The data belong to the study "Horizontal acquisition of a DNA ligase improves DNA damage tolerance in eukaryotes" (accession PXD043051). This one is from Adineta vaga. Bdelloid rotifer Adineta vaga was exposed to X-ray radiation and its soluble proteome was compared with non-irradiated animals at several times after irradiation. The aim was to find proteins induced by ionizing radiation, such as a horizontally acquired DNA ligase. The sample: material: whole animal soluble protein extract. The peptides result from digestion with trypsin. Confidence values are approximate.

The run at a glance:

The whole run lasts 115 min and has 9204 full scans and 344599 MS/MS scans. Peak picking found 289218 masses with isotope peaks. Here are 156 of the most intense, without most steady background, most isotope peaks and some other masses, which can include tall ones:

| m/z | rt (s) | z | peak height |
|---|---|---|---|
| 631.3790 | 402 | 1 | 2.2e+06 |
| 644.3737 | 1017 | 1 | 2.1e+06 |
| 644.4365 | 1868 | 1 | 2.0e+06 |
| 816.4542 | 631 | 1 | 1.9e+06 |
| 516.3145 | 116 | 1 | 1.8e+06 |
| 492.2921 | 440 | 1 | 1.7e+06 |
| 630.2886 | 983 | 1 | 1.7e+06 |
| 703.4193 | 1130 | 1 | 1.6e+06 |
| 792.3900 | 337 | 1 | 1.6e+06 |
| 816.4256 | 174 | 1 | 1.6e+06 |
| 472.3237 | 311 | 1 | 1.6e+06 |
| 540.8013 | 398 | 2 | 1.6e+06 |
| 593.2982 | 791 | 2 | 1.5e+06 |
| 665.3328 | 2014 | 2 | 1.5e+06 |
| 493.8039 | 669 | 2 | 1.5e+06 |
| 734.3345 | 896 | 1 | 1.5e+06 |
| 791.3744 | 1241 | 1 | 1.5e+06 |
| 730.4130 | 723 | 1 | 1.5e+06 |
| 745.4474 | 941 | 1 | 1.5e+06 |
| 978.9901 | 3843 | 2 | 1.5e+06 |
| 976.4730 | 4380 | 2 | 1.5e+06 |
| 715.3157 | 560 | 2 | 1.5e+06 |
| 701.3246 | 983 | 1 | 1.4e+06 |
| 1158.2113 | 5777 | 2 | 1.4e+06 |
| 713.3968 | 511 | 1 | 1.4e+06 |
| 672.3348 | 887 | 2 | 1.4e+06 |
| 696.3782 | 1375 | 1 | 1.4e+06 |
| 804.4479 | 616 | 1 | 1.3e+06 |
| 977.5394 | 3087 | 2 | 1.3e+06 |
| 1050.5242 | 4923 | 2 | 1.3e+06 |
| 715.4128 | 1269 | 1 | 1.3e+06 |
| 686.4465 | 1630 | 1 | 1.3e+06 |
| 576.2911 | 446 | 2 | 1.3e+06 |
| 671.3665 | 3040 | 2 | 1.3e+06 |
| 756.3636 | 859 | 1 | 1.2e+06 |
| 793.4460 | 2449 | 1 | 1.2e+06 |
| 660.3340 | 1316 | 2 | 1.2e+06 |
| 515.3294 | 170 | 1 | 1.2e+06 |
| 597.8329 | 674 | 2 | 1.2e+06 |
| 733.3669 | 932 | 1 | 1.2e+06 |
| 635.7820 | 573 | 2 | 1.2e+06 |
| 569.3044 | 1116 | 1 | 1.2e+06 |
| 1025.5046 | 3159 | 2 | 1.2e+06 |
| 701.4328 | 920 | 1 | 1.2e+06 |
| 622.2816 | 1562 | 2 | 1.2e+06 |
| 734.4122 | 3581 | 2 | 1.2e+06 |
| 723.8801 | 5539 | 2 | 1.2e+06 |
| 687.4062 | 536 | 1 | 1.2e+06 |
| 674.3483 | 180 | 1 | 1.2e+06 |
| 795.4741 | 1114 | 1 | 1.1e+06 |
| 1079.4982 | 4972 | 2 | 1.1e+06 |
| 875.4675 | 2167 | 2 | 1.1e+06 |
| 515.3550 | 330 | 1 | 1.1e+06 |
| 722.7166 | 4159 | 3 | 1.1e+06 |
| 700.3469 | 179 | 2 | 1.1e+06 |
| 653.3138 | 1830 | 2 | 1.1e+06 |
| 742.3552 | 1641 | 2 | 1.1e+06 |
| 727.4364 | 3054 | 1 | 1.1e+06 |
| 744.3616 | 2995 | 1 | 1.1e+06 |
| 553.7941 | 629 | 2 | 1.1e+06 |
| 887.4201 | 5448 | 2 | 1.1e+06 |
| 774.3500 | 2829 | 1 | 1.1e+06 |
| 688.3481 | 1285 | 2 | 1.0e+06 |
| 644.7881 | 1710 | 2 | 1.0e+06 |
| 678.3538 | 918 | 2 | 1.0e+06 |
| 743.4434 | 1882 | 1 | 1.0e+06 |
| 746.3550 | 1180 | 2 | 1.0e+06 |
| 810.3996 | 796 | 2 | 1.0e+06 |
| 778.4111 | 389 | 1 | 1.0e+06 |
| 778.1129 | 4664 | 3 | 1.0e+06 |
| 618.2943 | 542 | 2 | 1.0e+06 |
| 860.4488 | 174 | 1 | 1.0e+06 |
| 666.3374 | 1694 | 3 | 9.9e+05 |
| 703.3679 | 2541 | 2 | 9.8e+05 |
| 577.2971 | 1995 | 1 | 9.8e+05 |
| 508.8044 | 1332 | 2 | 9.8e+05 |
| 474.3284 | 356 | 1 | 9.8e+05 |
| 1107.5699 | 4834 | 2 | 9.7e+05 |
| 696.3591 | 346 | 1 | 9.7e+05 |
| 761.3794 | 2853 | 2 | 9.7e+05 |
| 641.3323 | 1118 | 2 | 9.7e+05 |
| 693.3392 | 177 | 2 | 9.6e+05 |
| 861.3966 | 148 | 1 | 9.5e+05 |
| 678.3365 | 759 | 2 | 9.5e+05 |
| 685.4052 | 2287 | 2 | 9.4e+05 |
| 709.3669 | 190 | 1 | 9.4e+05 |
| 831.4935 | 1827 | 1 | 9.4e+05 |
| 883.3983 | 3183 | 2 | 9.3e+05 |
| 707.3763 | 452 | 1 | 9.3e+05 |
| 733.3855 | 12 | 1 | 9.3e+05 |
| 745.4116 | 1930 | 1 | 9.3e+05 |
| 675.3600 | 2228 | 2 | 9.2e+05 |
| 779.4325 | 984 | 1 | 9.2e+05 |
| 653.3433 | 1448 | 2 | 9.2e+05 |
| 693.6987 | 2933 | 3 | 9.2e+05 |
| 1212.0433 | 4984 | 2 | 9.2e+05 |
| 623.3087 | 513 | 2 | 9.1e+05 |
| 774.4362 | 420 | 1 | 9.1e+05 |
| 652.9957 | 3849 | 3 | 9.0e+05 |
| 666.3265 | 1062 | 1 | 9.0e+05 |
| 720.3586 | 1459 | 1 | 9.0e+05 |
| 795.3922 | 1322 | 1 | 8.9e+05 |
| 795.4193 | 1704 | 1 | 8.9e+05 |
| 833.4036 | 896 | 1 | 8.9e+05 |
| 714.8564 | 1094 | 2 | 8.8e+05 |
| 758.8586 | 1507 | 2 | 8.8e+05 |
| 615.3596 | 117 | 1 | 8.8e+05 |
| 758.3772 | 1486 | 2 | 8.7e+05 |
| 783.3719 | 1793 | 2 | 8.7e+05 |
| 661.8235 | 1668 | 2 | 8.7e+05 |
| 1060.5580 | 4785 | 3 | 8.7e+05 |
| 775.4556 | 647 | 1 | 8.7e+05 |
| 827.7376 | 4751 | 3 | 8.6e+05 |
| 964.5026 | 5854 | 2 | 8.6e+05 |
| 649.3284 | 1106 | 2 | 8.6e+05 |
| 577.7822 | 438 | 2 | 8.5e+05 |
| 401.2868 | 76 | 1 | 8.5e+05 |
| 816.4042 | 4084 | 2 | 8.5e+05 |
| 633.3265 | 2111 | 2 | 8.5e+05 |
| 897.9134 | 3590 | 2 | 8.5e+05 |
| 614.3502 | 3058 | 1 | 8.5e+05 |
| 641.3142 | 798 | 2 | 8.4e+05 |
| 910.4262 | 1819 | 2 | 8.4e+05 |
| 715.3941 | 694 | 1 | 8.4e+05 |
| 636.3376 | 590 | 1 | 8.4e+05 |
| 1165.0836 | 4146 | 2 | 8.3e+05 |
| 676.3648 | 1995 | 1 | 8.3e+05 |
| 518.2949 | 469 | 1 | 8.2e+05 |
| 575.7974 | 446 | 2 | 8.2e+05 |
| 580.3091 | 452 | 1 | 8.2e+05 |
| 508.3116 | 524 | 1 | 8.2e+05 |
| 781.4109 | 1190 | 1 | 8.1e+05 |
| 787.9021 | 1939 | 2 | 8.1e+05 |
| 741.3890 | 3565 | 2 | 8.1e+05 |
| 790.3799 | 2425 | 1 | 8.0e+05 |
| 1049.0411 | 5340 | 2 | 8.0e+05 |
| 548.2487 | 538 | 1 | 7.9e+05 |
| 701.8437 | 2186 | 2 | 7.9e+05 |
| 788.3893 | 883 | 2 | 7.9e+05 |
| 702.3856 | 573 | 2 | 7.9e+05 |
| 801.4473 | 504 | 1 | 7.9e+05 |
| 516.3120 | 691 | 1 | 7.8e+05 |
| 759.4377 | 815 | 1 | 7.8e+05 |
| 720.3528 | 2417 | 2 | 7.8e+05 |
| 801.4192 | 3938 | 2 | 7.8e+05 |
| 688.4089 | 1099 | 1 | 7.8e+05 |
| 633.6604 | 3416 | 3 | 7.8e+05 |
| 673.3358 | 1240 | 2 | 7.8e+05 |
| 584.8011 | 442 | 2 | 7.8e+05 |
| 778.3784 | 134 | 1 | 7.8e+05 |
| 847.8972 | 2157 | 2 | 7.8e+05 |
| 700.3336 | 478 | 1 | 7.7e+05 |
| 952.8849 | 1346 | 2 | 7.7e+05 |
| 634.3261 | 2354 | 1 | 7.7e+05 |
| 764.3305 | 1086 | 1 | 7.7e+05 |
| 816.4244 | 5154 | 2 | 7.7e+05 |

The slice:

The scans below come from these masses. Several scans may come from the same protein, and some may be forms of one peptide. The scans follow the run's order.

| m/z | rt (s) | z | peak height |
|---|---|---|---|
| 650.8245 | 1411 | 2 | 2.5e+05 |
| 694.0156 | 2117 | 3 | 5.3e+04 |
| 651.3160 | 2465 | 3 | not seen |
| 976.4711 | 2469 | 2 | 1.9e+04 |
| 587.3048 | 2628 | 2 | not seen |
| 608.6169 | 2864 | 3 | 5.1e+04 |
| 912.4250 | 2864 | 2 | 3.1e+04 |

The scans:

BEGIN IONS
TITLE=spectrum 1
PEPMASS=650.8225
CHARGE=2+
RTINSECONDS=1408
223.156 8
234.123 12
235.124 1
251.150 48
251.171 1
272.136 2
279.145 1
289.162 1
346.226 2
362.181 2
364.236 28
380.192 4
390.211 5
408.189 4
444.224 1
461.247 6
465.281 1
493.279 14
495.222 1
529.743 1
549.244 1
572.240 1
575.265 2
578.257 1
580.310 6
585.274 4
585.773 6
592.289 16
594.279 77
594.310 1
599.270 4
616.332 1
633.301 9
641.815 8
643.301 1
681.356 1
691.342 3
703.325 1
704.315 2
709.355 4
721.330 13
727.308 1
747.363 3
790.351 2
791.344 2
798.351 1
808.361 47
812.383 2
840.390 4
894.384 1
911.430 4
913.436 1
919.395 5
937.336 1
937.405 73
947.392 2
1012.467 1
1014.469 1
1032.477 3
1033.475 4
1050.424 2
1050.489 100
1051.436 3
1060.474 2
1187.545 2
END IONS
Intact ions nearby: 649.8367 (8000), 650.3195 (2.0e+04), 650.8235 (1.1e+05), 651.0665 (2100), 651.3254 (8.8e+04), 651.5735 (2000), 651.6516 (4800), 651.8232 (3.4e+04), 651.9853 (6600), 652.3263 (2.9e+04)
Ions assigned: 289.162 -> y2, 390.211 -> y3, 461.247 -> y4, 592.289 -> y5, 721.330 -> y6, 808.361 -> y7, 937.405 -> y8, 1050.489 -> y9, 1187.545 -> y10, 594.279 -> y10 2+, 251.150 -> b2, 364.236 -> b3, 493.279 -> b4, 580.310 -> b5, 709.355 -> b6, 840.390 -> b7, 911.430 -> b8, 272.136 -> y2-NH3, 444.224 -> y4-NH3, 575.265 -> y5-NH3, 703.325 -> y6-H2O, 790.351 -> y7-H2O, 791.344 -> y7-NH3, 919.395 -> y8-H2O, 1032.477 -> y9-H2O, 585.274 -> y10-H2O 2+, 346.226 -> b3-H2O, 691.342 -> b6-H2O, 223.156 -> a2, 465.281 -> a4, 681.356 -> a6, 641.815 -> precursor-H2O 2+, 362.181 -> internal HLE-H2O, 380.192 -> internal HLE, 585.773 -> y10-H2O 2+ isotope, 1033.475 -> y9-H2O isotope
First choice: LHLESEMATNR 0.99

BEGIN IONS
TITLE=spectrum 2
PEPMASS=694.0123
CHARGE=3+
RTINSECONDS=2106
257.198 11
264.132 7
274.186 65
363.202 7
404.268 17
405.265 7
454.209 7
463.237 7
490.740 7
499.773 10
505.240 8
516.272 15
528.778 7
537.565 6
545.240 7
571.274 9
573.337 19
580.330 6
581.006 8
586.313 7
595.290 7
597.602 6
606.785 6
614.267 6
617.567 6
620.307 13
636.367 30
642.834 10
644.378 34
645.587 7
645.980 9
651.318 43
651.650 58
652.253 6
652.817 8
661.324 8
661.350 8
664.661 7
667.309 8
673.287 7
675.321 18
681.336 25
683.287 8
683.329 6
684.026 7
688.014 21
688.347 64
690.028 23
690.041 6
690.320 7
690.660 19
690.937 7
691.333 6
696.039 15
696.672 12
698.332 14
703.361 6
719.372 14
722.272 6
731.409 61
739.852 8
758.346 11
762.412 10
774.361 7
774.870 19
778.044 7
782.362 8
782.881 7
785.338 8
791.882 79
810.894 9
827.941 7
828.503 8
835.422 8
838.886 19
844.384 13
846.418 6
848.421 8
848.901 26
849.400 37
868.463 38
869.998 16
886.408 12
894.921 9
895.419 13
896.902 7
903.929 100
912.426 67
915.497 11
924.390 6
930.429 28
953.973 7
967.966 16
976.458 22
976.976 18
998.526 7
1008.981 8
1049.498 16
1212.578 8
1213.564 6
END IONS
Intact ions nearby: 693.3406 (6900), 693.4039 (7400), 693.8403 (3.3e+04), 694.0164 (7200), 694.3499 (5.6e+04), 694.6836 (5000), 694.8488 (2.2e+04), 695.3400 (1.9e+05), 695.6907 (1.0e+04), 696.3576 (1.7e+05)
Ions assigned: 274.186 -> y2, 731.409 -> y7, 868.463 -> y8, 516.272 -> y9 2+, 681.336 -> y12 2+, 774.361 -> y14 2+, 838.886 -> y15 2+, 912.426 -> y16 2+, 976.458 -> y17 2+, 651.318 -> y17 3+, 257.198 -> b2, 404.268 -> b3, 719.372 -> b6, 1049.498 -> b9, 1212.578 -> b10, 606.785 -> b10 2+, 675.321 -> b11 2+, 903.929 -> b16 2+, 967.966 -> y17-NH3 2+, 894.921 -> b16-H2O 2+, 895.419 -> b16-NH3 2+, 688.014 -> precursor-H2O 3+, 688.347 -> precursor-NH3 3+, 651.650 -> y17 3+ isotope
First choice: KKFEADAMQYHGE(+14.02)ISGVR 0.80 / something else 0.20

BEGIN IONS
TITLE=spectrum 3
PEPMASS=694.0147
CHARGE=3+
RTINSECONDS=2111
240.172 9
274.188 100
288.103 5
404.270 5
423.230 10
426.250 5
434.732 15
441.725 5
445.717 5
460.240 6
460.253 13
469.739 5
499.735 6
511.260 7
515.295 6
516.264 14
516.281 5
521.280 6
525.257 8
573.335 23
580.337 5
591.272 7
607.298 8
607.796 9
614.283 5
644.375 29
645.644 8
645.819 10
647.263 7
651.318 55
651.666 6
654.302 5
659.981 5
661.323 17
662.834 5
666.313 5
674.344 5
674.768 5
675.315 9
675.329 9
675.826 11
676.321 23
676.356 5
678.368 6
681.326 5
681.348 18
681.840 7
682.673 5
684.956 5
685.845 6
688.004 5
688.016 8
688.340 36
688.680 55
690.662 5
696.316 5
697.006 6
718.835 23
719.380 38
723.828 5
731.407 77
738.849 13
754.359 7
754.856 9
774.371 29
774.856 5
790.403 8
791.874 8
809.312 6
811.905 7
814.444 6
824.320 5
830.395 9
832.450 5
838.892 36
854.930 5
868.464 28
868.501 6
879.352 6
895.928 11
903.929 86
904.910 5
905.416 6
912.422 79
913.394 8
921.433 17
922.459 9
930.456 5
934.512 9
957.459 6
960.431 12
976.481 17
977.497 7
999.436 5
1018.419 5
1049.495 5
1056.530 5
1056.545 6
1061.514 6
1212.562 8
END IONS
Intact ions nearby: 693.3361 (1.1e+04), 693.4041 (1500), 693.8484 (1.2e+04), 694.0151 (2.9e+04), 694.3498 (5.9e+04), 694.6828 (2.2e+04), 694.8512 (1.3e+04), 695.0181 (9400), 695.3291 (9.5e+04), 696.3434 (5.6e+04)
Ions assigned: 274.188 -> y2, 731.407 -> y7, 868.464 -> y8, 434.732 -> y8 2+, 516.264 -> y9 2+, 645.819 -> y11 2+, 681.326 -> y12 2+, 738.849 -> y13 2+, 774.371 -> y14 2+, 838.892 -> y15 2+, 912.422 -> y16 2+, 976.481 -> y17 2+, 651.318 -> y17 3+, 404.270 -> b3, 719.380 -> b6, 790.403 -> b7, 921.433 -> b8, 1049.495 -> b9, 525.257 -> b9 2+, 1212.562 -> b10, 675.315 -> b11 2+, 903.929 -> b16 2+, 240.172 -> b2-NH3, 515.295 -> b4-H2O, 516.281 -> b4-NH3, 666.313 -> b11-H2O 2+, 688.016 -> precursor-H2O 3+, 688.340 -> precursor-NH3 3+, 688.680 -> precursor-NH3 3+ isotope
First choice: KKFEADAMQYHGE(+14.02)ISGVR 0.80 / something else 0.20

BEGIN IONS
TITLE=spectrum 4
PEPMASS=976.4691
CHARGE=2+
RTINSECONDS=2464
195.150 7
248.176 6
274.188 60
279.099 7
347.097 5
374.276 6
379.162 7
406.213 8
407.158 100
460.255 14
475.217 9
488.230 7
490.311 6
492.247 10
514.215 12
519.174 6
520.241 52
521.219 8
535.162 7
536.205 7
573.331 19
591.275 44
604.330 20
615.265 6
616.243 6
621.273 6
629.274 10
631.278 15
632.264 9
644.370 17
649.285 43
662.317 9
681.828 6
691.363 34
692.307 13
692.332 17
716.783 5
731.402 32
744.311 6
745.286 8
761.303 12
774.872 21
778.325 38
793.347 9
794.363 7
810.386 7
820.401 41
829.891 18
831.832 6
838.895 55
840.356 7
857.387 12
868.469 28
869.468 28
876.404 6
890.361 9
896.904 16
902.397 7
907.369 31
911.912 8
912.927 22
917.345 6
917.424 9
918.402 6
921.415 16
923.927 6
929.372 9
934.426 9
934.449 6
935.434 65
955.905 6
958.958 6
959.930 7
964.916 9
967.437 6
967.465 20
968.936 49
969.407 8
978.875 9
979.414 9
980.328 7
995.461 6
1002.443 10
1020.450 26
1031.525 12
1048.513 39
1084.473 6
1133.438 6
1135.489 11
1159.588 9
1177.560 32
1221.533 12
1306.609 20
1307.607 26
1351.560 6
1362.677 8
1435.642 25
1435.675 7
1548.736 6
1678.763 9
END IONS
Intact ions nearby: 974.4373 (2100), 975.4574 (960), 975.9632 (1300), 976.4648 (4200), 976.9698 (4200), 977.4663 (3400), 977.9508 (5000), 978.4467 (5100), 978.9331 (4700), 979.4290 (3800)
Ions assigned: 274.188 -> y2, 731.402 -> y7, 868.469 -> y8, 1031.525 -> y9, 1159.588 -> y10, 838.895 -> y15 2+, 591.275 -> b5, 662.317 -> b6, 793.347 -> b7, 921.415 -> b8, 1084.473 -> b9, 1221.533 -> b10, 1678.763 -> b15, 829.891 -> y15-H2O 2+, 631.278 -> b11-NH3 2+, 248.176 -> a2, 967.465 -> precursor-H2O 2+, 869.468 -> y8 isotope
First choice: KFEADAMQYHGE(+14.02)ISGVR 0.80 / something else 0.20

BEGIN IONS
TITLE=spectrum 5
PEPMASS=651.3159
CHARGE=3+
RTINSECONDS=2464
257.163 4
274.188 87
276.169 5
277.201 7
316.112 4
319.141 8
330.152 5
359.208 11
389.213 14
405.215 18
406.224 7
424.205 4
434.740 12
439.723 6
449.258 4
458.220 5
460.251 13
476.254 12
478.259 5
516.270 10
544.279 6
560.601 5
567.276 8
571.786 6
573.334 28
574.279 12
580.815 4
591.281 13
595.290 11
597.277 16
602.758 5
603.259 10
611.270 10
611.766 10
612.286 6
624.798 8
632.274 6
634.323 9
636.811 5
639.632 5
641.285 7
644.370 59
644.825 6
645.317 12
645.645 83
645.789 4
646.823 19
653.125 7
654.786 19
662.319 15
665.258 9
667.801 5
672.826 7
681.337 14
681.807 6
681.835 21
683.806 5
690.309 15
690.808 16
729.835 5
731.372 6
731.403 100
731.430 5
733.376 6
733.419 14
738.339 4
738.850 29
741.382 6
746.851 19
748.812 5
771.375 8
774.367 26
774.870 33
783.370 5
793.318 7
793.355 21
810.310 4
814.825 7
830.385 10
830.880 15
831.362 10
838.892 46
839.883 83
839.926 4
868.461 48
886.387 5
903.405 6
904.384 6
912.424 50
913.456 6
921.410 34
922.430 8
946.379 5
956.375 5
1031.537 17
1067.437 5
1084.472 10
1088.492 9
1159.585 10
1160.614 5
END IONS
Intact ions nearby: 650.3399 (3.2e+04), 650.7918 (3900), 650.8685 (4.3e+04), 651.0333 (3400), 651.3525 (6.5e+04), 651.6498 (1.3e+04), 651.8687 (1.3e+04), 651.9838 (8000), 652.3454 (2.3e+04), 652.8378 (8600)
Ions assigned: 274.188 -> y2, 731.403 -> y7, 868.461 -> y8, 434.740 -> y8 2+, 1031.537 -> y9, 516.270 -> y9 2+, 1159.585 -> y10, 681.337 -> y12 2+, 738.850 -> y13 2+, 774.367 -> y14 2+, 838.892 -> y15 2+, 912.424 -> y16 2+, 276.169 -> b2, 405.215 -> b3, 476.254 -> b4, 591.281 -> b5, 662.319 -> b6, 793.355 -> b7, 921.410 -> b8, 1084.472 -> b9, 611.270 -> b10 2+, 839.883 -> b15 2+, 257.163 -> y2-NH3, 571.786 -> y10-NH3 2+, 636.811 -> y11-H2O 2+, 672.826 -> y12-NH3 2+, 729.835 -> y13-H2O 2+, 830.385 -> y15-NH3 2+, 903.405 -> b8-H2O, 904.384 -> b8-NH3, 1067.437 -> b9-NH3, 602.758 -> b10-NH3 2+, 830.880 -> b15-H2O 2+, 831.362 -> b15-NH3 2+, 634.323 -> a6, 645.317 -> precursor-H2O 3+, 645.645 -> precursor-NH3 3+, 611.766 -> b10 2+ isotope, 681.835 -> y12 2+ isotope, 774.870 -> y14 2+ isotope
First choice: KFEADAMQYHGE(+14.02)ISGVR 0.80 / something else 0.20

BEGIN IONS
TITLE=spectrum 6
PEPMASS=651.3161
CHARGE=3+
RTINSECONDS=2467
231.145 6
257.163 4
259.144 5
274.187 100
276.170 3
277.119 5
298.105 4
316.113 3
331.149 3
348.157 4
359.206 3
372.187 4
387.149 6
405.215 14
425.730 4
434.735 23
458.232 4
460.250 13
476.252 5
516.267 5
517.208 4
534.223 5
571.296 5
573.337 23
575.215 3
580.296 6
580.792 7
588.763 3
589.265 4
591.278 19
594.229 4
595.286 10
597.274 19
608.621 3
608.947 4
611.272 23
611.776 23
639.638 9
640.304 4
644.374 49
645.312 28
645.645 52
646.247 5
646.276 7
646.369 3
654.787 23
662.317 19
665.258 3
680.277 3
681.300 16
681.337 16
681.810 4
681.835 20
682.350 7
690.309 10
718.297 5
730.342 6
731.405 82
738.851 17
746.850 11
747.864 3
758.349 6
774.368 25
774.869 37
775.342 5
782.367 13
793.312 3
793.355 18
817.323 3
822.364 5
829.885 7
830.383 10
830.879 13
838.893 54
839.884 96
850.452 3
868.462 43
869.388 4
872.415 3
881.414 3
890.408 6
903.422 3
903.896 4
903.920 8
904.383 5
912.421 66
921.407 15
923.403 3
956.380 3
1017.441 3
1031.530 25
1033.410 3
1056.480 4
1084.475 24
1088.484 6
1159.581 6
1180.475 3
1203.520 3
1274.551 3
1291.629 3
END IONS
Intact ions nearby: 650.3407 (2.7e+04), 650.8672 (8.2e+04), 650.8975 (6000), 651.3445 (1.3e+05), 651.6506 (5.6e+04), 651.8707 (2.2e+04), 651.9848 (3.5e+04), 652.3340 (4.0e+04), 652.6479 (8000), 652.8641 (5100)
Ions assigned: 274.187 -> y2, 731.405 -> y7, 868.462 -> y8, 434.735 -> y8 2+, 1031.530 -> y9, 516.267 -> y9 2+, 1159.581 -> y10, 580.296 -> y10 2+, 681.337 -> y12 2+, 738.851 -> y13 2+, 774.368 -> y14 2+, 838.893 -> y15 2+, 912.421 -> y16 2+, 608.621 -> y16 3+, 276.170 -> b2, 405.215 -> b3, 476.252 -> b4, 591.278 -> b5, 662.317 -> b6, 793.355 -> b7, 921.407 -> b8, 1084.475 -> b9, 611.272 -> b10 2+, 839.884 -> b15 2+, 257.163 -> y2-NH3, 850.452 -> y8-H2O, 425.730 -> y8-H2O 2+, 571.296 -> y10-H2O 2+, 730.342 -> y13-NH3 2+, 829.885 -> y15-H2O 2+, 830.383 -> y15-NH3 2+, 903.422 -> y16-H2O 2+, 903.920 -> y16-NH3 2+, 259.144 -> b2-NH3, 775.342 -> b7-H2O, 904.383 -> b8-NH3, 534.223 -> b9-NH3 2+, 1203.520 -> b10-H2O, 830.879 -> b15-H2O 2+, 1056.480 -> a9, 645.312 -> precursor-H2O 3+, 645.645 -> precursor-NH3 3+, 277.119 -> internal FE, 298.105 -> internal EAD-H2O, 316.113 -> internal EAD, 348.157 -> internal FEA, 387.149 -> internal EADA, 611.776 -> b10 2+ isotope, 681.835 -> y12 2+ isotope, 774.869 -> y14 2+ isotope
First choice: KFEADAMQYHGE(+14.02)ISGVR 0.80 / something else 0.20

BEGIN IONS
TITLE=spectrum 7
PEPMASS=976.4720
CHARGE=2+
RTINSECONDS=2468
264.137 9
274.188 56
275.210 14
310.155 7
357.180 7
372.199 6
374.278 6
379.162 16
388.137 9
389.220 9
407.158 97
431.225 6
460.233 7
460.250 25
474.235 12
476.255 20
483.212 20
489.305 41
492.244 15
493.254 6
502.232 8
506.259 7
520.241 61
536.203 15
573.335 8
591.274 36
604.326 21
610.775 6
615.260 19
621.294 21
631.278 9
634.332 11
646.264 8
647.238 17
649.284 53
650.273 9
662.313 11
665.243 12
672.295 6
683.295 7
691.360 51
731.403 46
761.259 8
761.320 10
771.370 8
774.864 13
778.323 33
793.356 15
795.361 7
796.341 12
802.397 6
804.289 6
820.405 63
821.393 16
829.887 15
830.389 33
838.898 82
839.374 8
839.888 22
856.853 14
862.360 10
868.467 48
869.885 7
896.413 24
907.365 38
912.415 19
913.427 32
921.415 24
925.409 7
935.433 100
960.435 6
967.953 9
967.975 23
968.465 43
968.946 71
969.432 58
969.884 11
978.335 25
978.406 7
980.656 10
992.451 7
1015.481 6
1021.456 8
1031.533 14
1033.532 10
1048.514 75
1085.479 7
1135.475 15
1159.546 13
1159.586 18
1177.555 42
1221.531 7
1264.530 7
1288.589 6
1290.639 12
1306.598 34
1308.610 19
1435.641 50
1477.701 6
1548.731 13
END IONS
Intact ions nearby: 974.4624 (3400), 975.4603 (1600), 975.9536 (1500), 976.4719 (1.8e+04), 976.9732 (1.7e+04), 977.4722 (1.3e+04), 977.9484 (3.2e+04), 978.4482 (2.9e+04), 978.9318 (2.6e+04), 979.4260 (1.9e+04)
Ions assigned: 274.188 -> y2, 731.403 -> y7, 868.467 -> y8, 1031.533 -> y9, 1159.586 -> y10, 1290.639 -> y11, 838.898 -> y15 2+, 912.415 -> y16 2+, 476.255 -> b4, 591.274 -> b5, 662.313 -> b6, 793.356 -> b7, 921.415 -> b8, 1221.531 -> b10, 839.888 -> b15 2+, 829.887 -> y15-H2O 2+, 830.389 -> y15-NH3 2+, 631.278 -> b11-NH3 2+, 967.953 -> precursor-NH3 2+
First choice: KFEADAMQYHGE(+14.02)ISGVR 0.80 / something else 0.20

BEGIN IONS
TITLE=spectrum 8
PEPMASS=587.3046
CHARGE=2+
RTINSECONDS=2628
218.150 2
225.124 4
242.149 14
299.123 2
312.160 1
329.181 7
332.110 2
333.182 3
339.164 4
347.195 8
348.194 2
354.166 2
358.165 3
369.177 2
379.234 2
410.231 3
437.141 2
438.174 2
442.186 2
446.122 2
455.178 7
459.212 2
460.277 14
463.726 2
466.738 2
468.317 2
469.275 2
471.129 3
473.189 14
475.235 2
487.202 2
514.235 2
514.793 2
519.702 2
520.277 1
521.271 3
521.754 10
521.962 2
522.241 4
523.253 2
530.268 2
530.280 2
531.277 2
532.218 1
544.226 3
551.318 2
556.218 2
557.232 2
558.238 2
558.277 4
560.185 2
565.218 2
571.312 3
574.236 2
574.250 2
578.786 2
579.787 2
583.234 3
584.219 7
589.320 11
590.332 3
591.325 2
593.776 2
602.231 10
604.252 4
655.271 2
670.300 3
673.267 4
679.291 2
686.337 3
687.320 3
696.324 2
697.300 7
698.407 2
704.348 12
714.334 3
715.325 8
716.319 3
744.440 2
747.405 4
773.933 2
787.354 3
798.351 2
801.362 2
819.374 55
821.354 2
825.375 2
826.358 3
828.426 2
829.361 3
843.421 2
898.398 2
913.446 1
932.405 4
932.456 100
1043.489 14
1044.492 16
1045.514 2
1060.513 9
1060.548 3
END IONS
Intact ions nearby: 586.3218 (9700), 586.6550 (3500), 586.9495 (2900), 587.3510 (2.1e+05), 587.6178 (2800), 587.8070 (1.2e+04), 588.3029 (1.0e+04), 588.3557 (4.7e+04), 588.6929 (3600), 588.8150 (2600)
Ions assigned: no ion series assigned
First choice: unknown

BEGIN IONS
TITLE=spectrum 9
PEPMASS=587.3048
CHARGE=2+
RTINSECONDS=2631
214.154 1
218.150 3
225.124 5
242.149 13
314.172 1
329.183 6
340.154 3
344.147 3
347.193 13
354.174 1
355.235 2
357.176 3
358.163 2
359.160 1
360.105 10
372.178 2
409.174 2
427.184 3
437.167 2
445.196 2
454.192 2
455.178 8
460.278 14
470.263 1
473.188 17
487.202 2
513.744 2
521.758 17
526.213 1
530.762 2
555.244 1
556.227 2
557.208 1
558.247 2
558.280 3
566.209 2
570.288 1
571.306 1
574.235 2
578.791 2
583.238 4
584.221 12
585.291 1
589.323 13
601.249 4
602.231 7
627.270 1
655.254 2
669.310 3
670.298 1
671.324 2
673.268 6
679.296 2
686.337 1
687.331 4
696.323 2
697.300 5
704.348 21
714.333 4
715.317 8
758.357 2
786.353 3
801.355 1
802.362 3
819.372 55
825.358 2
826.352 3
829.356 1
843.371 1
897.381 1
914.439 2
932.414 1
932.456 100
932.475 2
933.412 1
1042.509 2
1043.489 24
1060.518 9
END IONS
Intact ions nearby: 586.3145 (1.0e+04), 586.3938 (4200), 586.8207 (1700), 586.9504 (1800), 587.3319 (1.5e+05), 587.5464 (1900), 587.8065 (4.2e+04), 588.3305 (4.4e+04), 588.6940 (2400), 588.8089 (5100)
Ions assigned: no ion series assigned
First choice: unidentified

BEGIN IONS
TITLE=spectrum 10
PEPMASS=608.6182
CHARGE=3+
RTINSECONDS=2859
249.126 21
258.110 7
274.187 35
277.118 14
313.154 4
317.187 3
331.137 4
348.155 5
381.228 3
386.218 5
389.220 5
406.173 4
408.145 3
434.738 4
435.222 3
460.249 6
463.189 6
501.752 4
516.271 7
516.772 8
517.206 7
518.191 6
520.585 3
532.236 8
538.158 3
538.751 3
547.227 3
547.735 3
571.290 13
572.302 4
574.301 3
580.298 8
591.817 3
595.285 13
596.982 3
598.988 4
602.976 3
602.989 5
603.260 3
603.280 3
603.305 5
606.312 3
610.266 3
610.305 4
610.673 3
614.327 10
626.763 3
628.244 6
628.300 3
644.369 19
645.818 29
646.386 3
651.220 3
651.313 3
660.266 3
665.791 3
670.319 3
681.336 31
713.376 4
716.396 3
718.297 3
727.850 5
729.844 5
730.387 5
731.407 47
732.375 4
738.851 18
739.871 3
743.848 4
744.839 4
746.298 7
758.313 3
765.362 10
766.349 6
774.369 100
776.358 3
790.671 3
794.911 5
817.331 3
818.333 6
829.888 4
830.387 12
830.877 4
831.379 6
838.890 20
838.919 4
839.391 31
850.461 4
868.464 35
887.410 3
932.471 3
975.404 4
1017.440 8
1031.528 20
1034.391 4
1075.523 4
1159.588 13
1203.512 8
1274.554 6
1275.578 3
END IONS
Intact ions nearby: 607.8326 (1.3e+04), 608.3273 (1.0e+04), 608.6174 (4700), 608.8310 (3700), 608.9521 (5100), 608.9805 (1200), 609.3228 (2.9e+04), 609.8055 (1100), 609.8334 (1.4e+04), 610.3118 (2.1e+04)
Ions assigned: 274.187 -> y2, 731.407 -> y7, 868.464 -> y8, 434.738 -> y8 2+, 1031.528 -> y9, 516.271 -> y9 2+, 1159.588 -> y10, 580.298 -> y10 2+, 645.818 -> y11 2+, 681.336 -> y12 2+, 738.851 -> y13 2+, 774.369 -> y14 2+, 838.890 -> y15 2+, 277.118 -> b2, 348.155 -> b3, 547.227 -> b9 2+, 850.461 -> y8-H2O, 571.290 -> y10-H2O 2+, 729.844 -> y13-H2O 2+, 765.362 -> y14-H2O 2+, 829.888 -> y15-H2O 2+, 249.126 -> a2, 258.110 -> internal ADA, 516.772 -> y9 2+ isotope, 839.391 -> y15 2+ isotope
First choice: FEADAMQYHGE(+14.02)ISGVR 0.75 / FEADAMQYHGEISGVR(+14.02) 0.05 / something else 0.20
The fragments leave the site open.

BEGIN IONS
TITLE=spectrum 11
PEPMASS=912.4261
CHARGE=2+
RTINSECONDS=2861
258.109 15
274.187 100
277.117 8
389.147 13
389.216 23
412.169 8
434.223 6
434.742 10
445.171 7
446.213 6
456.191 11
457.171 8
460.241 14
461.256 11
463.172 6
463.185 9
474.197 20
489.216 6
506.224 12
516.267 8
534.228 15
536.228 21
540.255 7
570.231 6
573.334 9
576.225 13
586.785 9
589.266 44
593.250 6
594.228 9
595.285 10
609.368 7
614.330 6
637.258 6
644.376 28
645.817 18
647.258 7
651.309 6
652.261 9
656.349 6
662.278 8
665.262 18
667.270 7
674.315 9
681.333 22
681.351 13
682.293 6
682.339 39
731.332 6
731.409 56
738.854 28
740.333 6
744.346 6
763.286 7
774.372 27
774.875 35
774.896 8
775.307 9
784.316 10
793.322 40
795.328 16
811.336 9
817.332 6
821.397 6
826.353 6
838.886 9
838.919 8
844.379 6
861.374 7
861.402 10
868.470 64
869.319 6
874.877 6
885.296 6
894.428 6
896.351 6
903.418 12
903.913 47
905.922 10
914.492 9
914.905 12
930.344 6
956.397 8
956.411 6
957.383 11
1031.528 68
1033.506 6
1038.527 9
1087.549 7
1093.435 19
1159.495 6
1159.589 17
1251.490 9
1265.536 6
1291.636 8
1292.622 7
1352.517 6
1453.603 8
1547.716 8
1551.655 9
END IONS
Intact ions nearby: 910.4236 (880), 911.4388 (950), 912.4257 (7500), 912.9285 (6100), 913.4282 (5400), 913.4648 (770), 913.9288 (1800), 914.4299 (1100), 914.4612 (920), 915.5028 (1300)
Ions assigned: 274.187 -> y2, 731.409 -> y7, 868.470 -> y8, 434.742 -> y8 2+, 1031.528 -> y9, 516.267 -> y9 2+, 1159.589 -> y10, 645.817 -> y11 2+, 681.333 -> y12 2+, 738.854 -> y13 2+, 1547.716 -> y14, 774.372 -> y14 2+, 838.886 -> y15 2+, 277.117 -> b2, 463.185 -> b4, 534.228 -> b5, 665.262 -> b6, 793.322 -> b7, 956.397 -> b8, 1093.435 -> b9, 647.258 -> b11 2+, 445.171 -> b4-H2O, 775.307 -> b7-H2O, 506.224 -> a5, 903.418 -> precursor-H2O 2+, 903.913 -> precursor-NH3 2+, 258.109 -> internal ADA, 389.147 -> internal ADAM, 774.875 -> y14 2+ isotope
First choice: FEADAMQYHGE(+14.02)ISGVR 0.65 / FEADAMQYHGEISGVR(+14.02) 0.10 / something else 0.25
The fragments leave the site open.

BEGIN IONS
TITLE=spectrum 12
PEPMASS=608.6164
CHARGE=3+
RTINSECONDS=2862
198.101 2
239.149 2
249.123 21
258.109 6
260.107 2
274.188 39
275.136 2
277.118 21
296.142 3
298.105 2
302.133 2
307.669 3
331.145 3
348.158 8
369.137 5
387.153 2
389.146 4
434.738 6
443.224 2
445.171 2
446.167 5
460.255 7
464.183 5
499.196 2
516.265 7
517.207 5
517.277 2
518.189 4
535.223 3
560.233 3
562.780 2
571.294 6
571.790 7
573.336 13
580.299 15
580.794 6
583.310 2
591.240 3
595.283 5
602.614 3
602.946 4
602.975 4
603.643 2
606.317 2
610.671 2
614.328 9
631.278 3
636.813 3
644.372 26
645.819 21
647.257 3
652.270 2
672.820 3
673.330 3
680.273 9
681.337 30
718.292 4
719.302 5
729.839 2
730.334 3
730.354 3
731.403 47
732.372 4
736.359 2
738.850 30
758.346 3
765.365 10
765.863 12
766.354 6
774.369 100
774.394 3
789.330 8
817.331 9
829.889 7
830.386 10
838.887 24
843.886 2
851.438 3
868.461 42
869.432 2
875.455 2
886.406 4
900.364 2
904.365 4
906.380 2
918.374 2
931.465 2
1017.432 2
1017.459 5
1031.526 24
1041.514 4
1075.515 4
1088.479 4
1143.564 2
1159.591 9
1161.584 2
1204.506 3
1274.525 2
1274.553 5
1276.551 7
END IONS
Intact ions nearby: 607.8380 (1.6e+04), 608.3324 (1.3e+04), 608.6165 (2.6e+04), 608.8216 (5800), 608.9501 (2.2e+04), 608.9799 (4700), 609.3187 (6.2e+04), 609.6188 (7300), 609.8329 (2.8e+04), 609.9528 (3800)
Ions assigned: 274.188 -> y2, 731.403 -> y7, 868.461 -> y8, 434.738 -> y8 2+, 1031.526 -> y9, 516.265 -> y9 2+, 1159.591 -> y10, 580.299 -> y10 2+, 645.819 -> y11 2+, 681.337 -> y12 2+, 738.850 -> y13 2+, 774.369 -> y14 2+, 838.887 -> y15 2+, 277.118 -> b2, 348.158 -> b3, 647.257 -> b11 2+, 851.438 -> y8-NH3, 571.294 -> y10-H2O 2+, 571.790 -> y10-NH3 2+, 636.813 -> y11-H2O 2+, 672.820 -> y12-NH3 2+, 729.839 -> y13-H2O 2+, 730.334 -> y13-NH3 2+, 765.365 -> y14-H2O 2+, 765.863 -> y14-NH3 2+, 829.889 -> y15-H2O 2+, 830.386 -> y15-NH3 2+, 445.171 -> b4-H2O, 249.123 -> a2, 602.614 -> precursor-H2O 3+, 602.946 -> precursor-NH3 3+, 258.109 -> internal ADA, 260.107 -> internal MQ, 331.145 -> internal AMQ, 387.153 -> internal EADA, 446.167 -> internal DAMQ, 560.233 -> internal MQYH
First choice: FEADAMQYHGE(+14.02)ISGVR 0.75 / FEADAMQYHGEISGVR(+14.02) 0.05 / something else 0.20
The fragments leave the site open.

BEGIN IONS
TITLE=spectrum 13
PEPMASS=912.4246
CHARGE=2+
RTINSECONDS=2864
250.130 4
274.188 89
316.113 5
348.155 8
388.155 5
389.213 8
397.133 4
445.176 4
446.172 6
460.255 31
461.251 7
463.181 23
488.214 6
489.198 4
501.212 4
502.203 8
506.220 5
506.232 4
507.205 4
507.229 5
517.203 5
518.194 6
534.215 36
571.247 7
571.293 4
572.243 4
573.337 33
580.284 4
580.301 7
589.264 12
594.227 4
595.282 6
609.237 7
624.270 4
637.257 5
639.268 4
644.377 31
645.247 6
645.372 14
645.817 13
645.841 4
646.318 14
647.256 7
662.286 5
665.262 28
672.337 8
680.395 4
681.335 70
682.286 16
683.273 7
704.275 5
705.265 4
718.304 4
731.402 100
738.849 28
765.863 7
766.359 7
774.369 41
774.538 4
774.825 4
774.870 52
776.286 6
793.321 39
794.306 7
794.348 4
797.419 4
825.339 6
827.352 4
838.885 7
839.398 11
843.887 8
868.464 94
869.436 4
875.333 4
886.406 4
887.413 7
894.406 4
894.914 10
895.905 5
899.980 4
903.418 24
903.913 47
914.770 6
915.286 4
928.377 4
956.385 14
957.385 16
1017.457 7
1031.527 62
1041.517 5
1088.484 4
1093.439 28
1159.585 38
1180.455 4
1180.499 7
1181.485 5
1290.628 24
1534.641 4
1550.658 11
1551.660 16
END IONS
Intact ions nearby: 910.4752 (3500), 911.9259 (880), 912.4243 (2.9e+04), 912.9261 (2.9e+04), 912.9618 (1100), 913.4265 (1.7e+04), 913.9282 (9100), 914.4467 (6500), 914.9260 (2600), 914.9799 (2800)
Ions assigned: 274.188 -> y2, 731.402 -> y7, 868.464 -> y8, 1031.527 -> y9, 1159.585 -> y10, 580.301 -> y10 2+, 1290.628 -> y11, 645.817 -> y11 2+, 681.335 -> y12 2+, 738.849 -> y13 2+, 774.369 -> y14 2+, 838.885 -> y15 2+, 348.155 -> b3, 463.181 -> b4, 534.215 -> b5, 665.262 -> b6, 793.321 -> b7, 956.385 -> b8, 1093.439 -> b9, 647.256 -> b11 2+, 1550.658 -> b14, 571.293 -> y10-H2O 2+, 672.337 -> y12-H2O 2+, 765.863 -> y14-NH3 2+, 445.176 -> b4-H2O, 776.286 -> b7-NH3, 903.418 -> precursor-H2O 2+, 903.913 -> precursor-NH3 2+, 316.113 -> internal EAD, 446.172 -> internal DAMQ, 501.212 -> internal YHGE(+14.02), 646.318 -> y11 2+ isotope, 766.359 -> y14-NH3 2+ isotope, 774.870 -> y14 2+ isotope, 957.385 -> b8 isotope, 1551.660 -> b14 isotope
First choice: FEADAMQYHGE(+14.02)ISGVR 0.70 / FEADAMQYHGEISGVR(+14.02) 0.05 / something else 0.25
The fragments leave the site open.

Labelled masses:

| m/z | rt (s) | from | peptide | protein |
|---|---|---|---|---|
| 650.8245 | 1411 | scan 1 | LHLESEMATNR | Paramyosin (A0A818ZWR4) |
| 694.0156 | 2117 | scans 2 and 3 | KKFEADAMQYHGE(+14.02)ISGVR (uncertain) | Paramyosin (A0A818ZWR4), if the peptide is right |
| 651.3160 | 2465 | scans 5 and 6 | KFEADAMQYHGE(+14.02)ISGVR (uncertain) | Paramyosin (A0A818ZWR4), if the peptide is right |
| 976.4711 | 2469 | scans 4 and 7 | KFEADAMQYHGE(+14.02)ISGVR (uncertain) | Paramyosin (A0A818ZWR4), if the peptide is right |
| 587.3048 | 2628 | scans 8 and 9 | no label | - |
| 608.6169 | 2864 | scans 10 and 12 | FEADAMQYHGE(+14.02)ISGVR (uncertain) | Paramyosin (A0A818ZWR4), if the peptide is right |
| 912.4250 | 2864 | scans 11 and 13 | FEADAMQYHGE(+14.02)ISGVR (uncertain) | Paramyosin (A0A818ZWR4), if the peptide is right |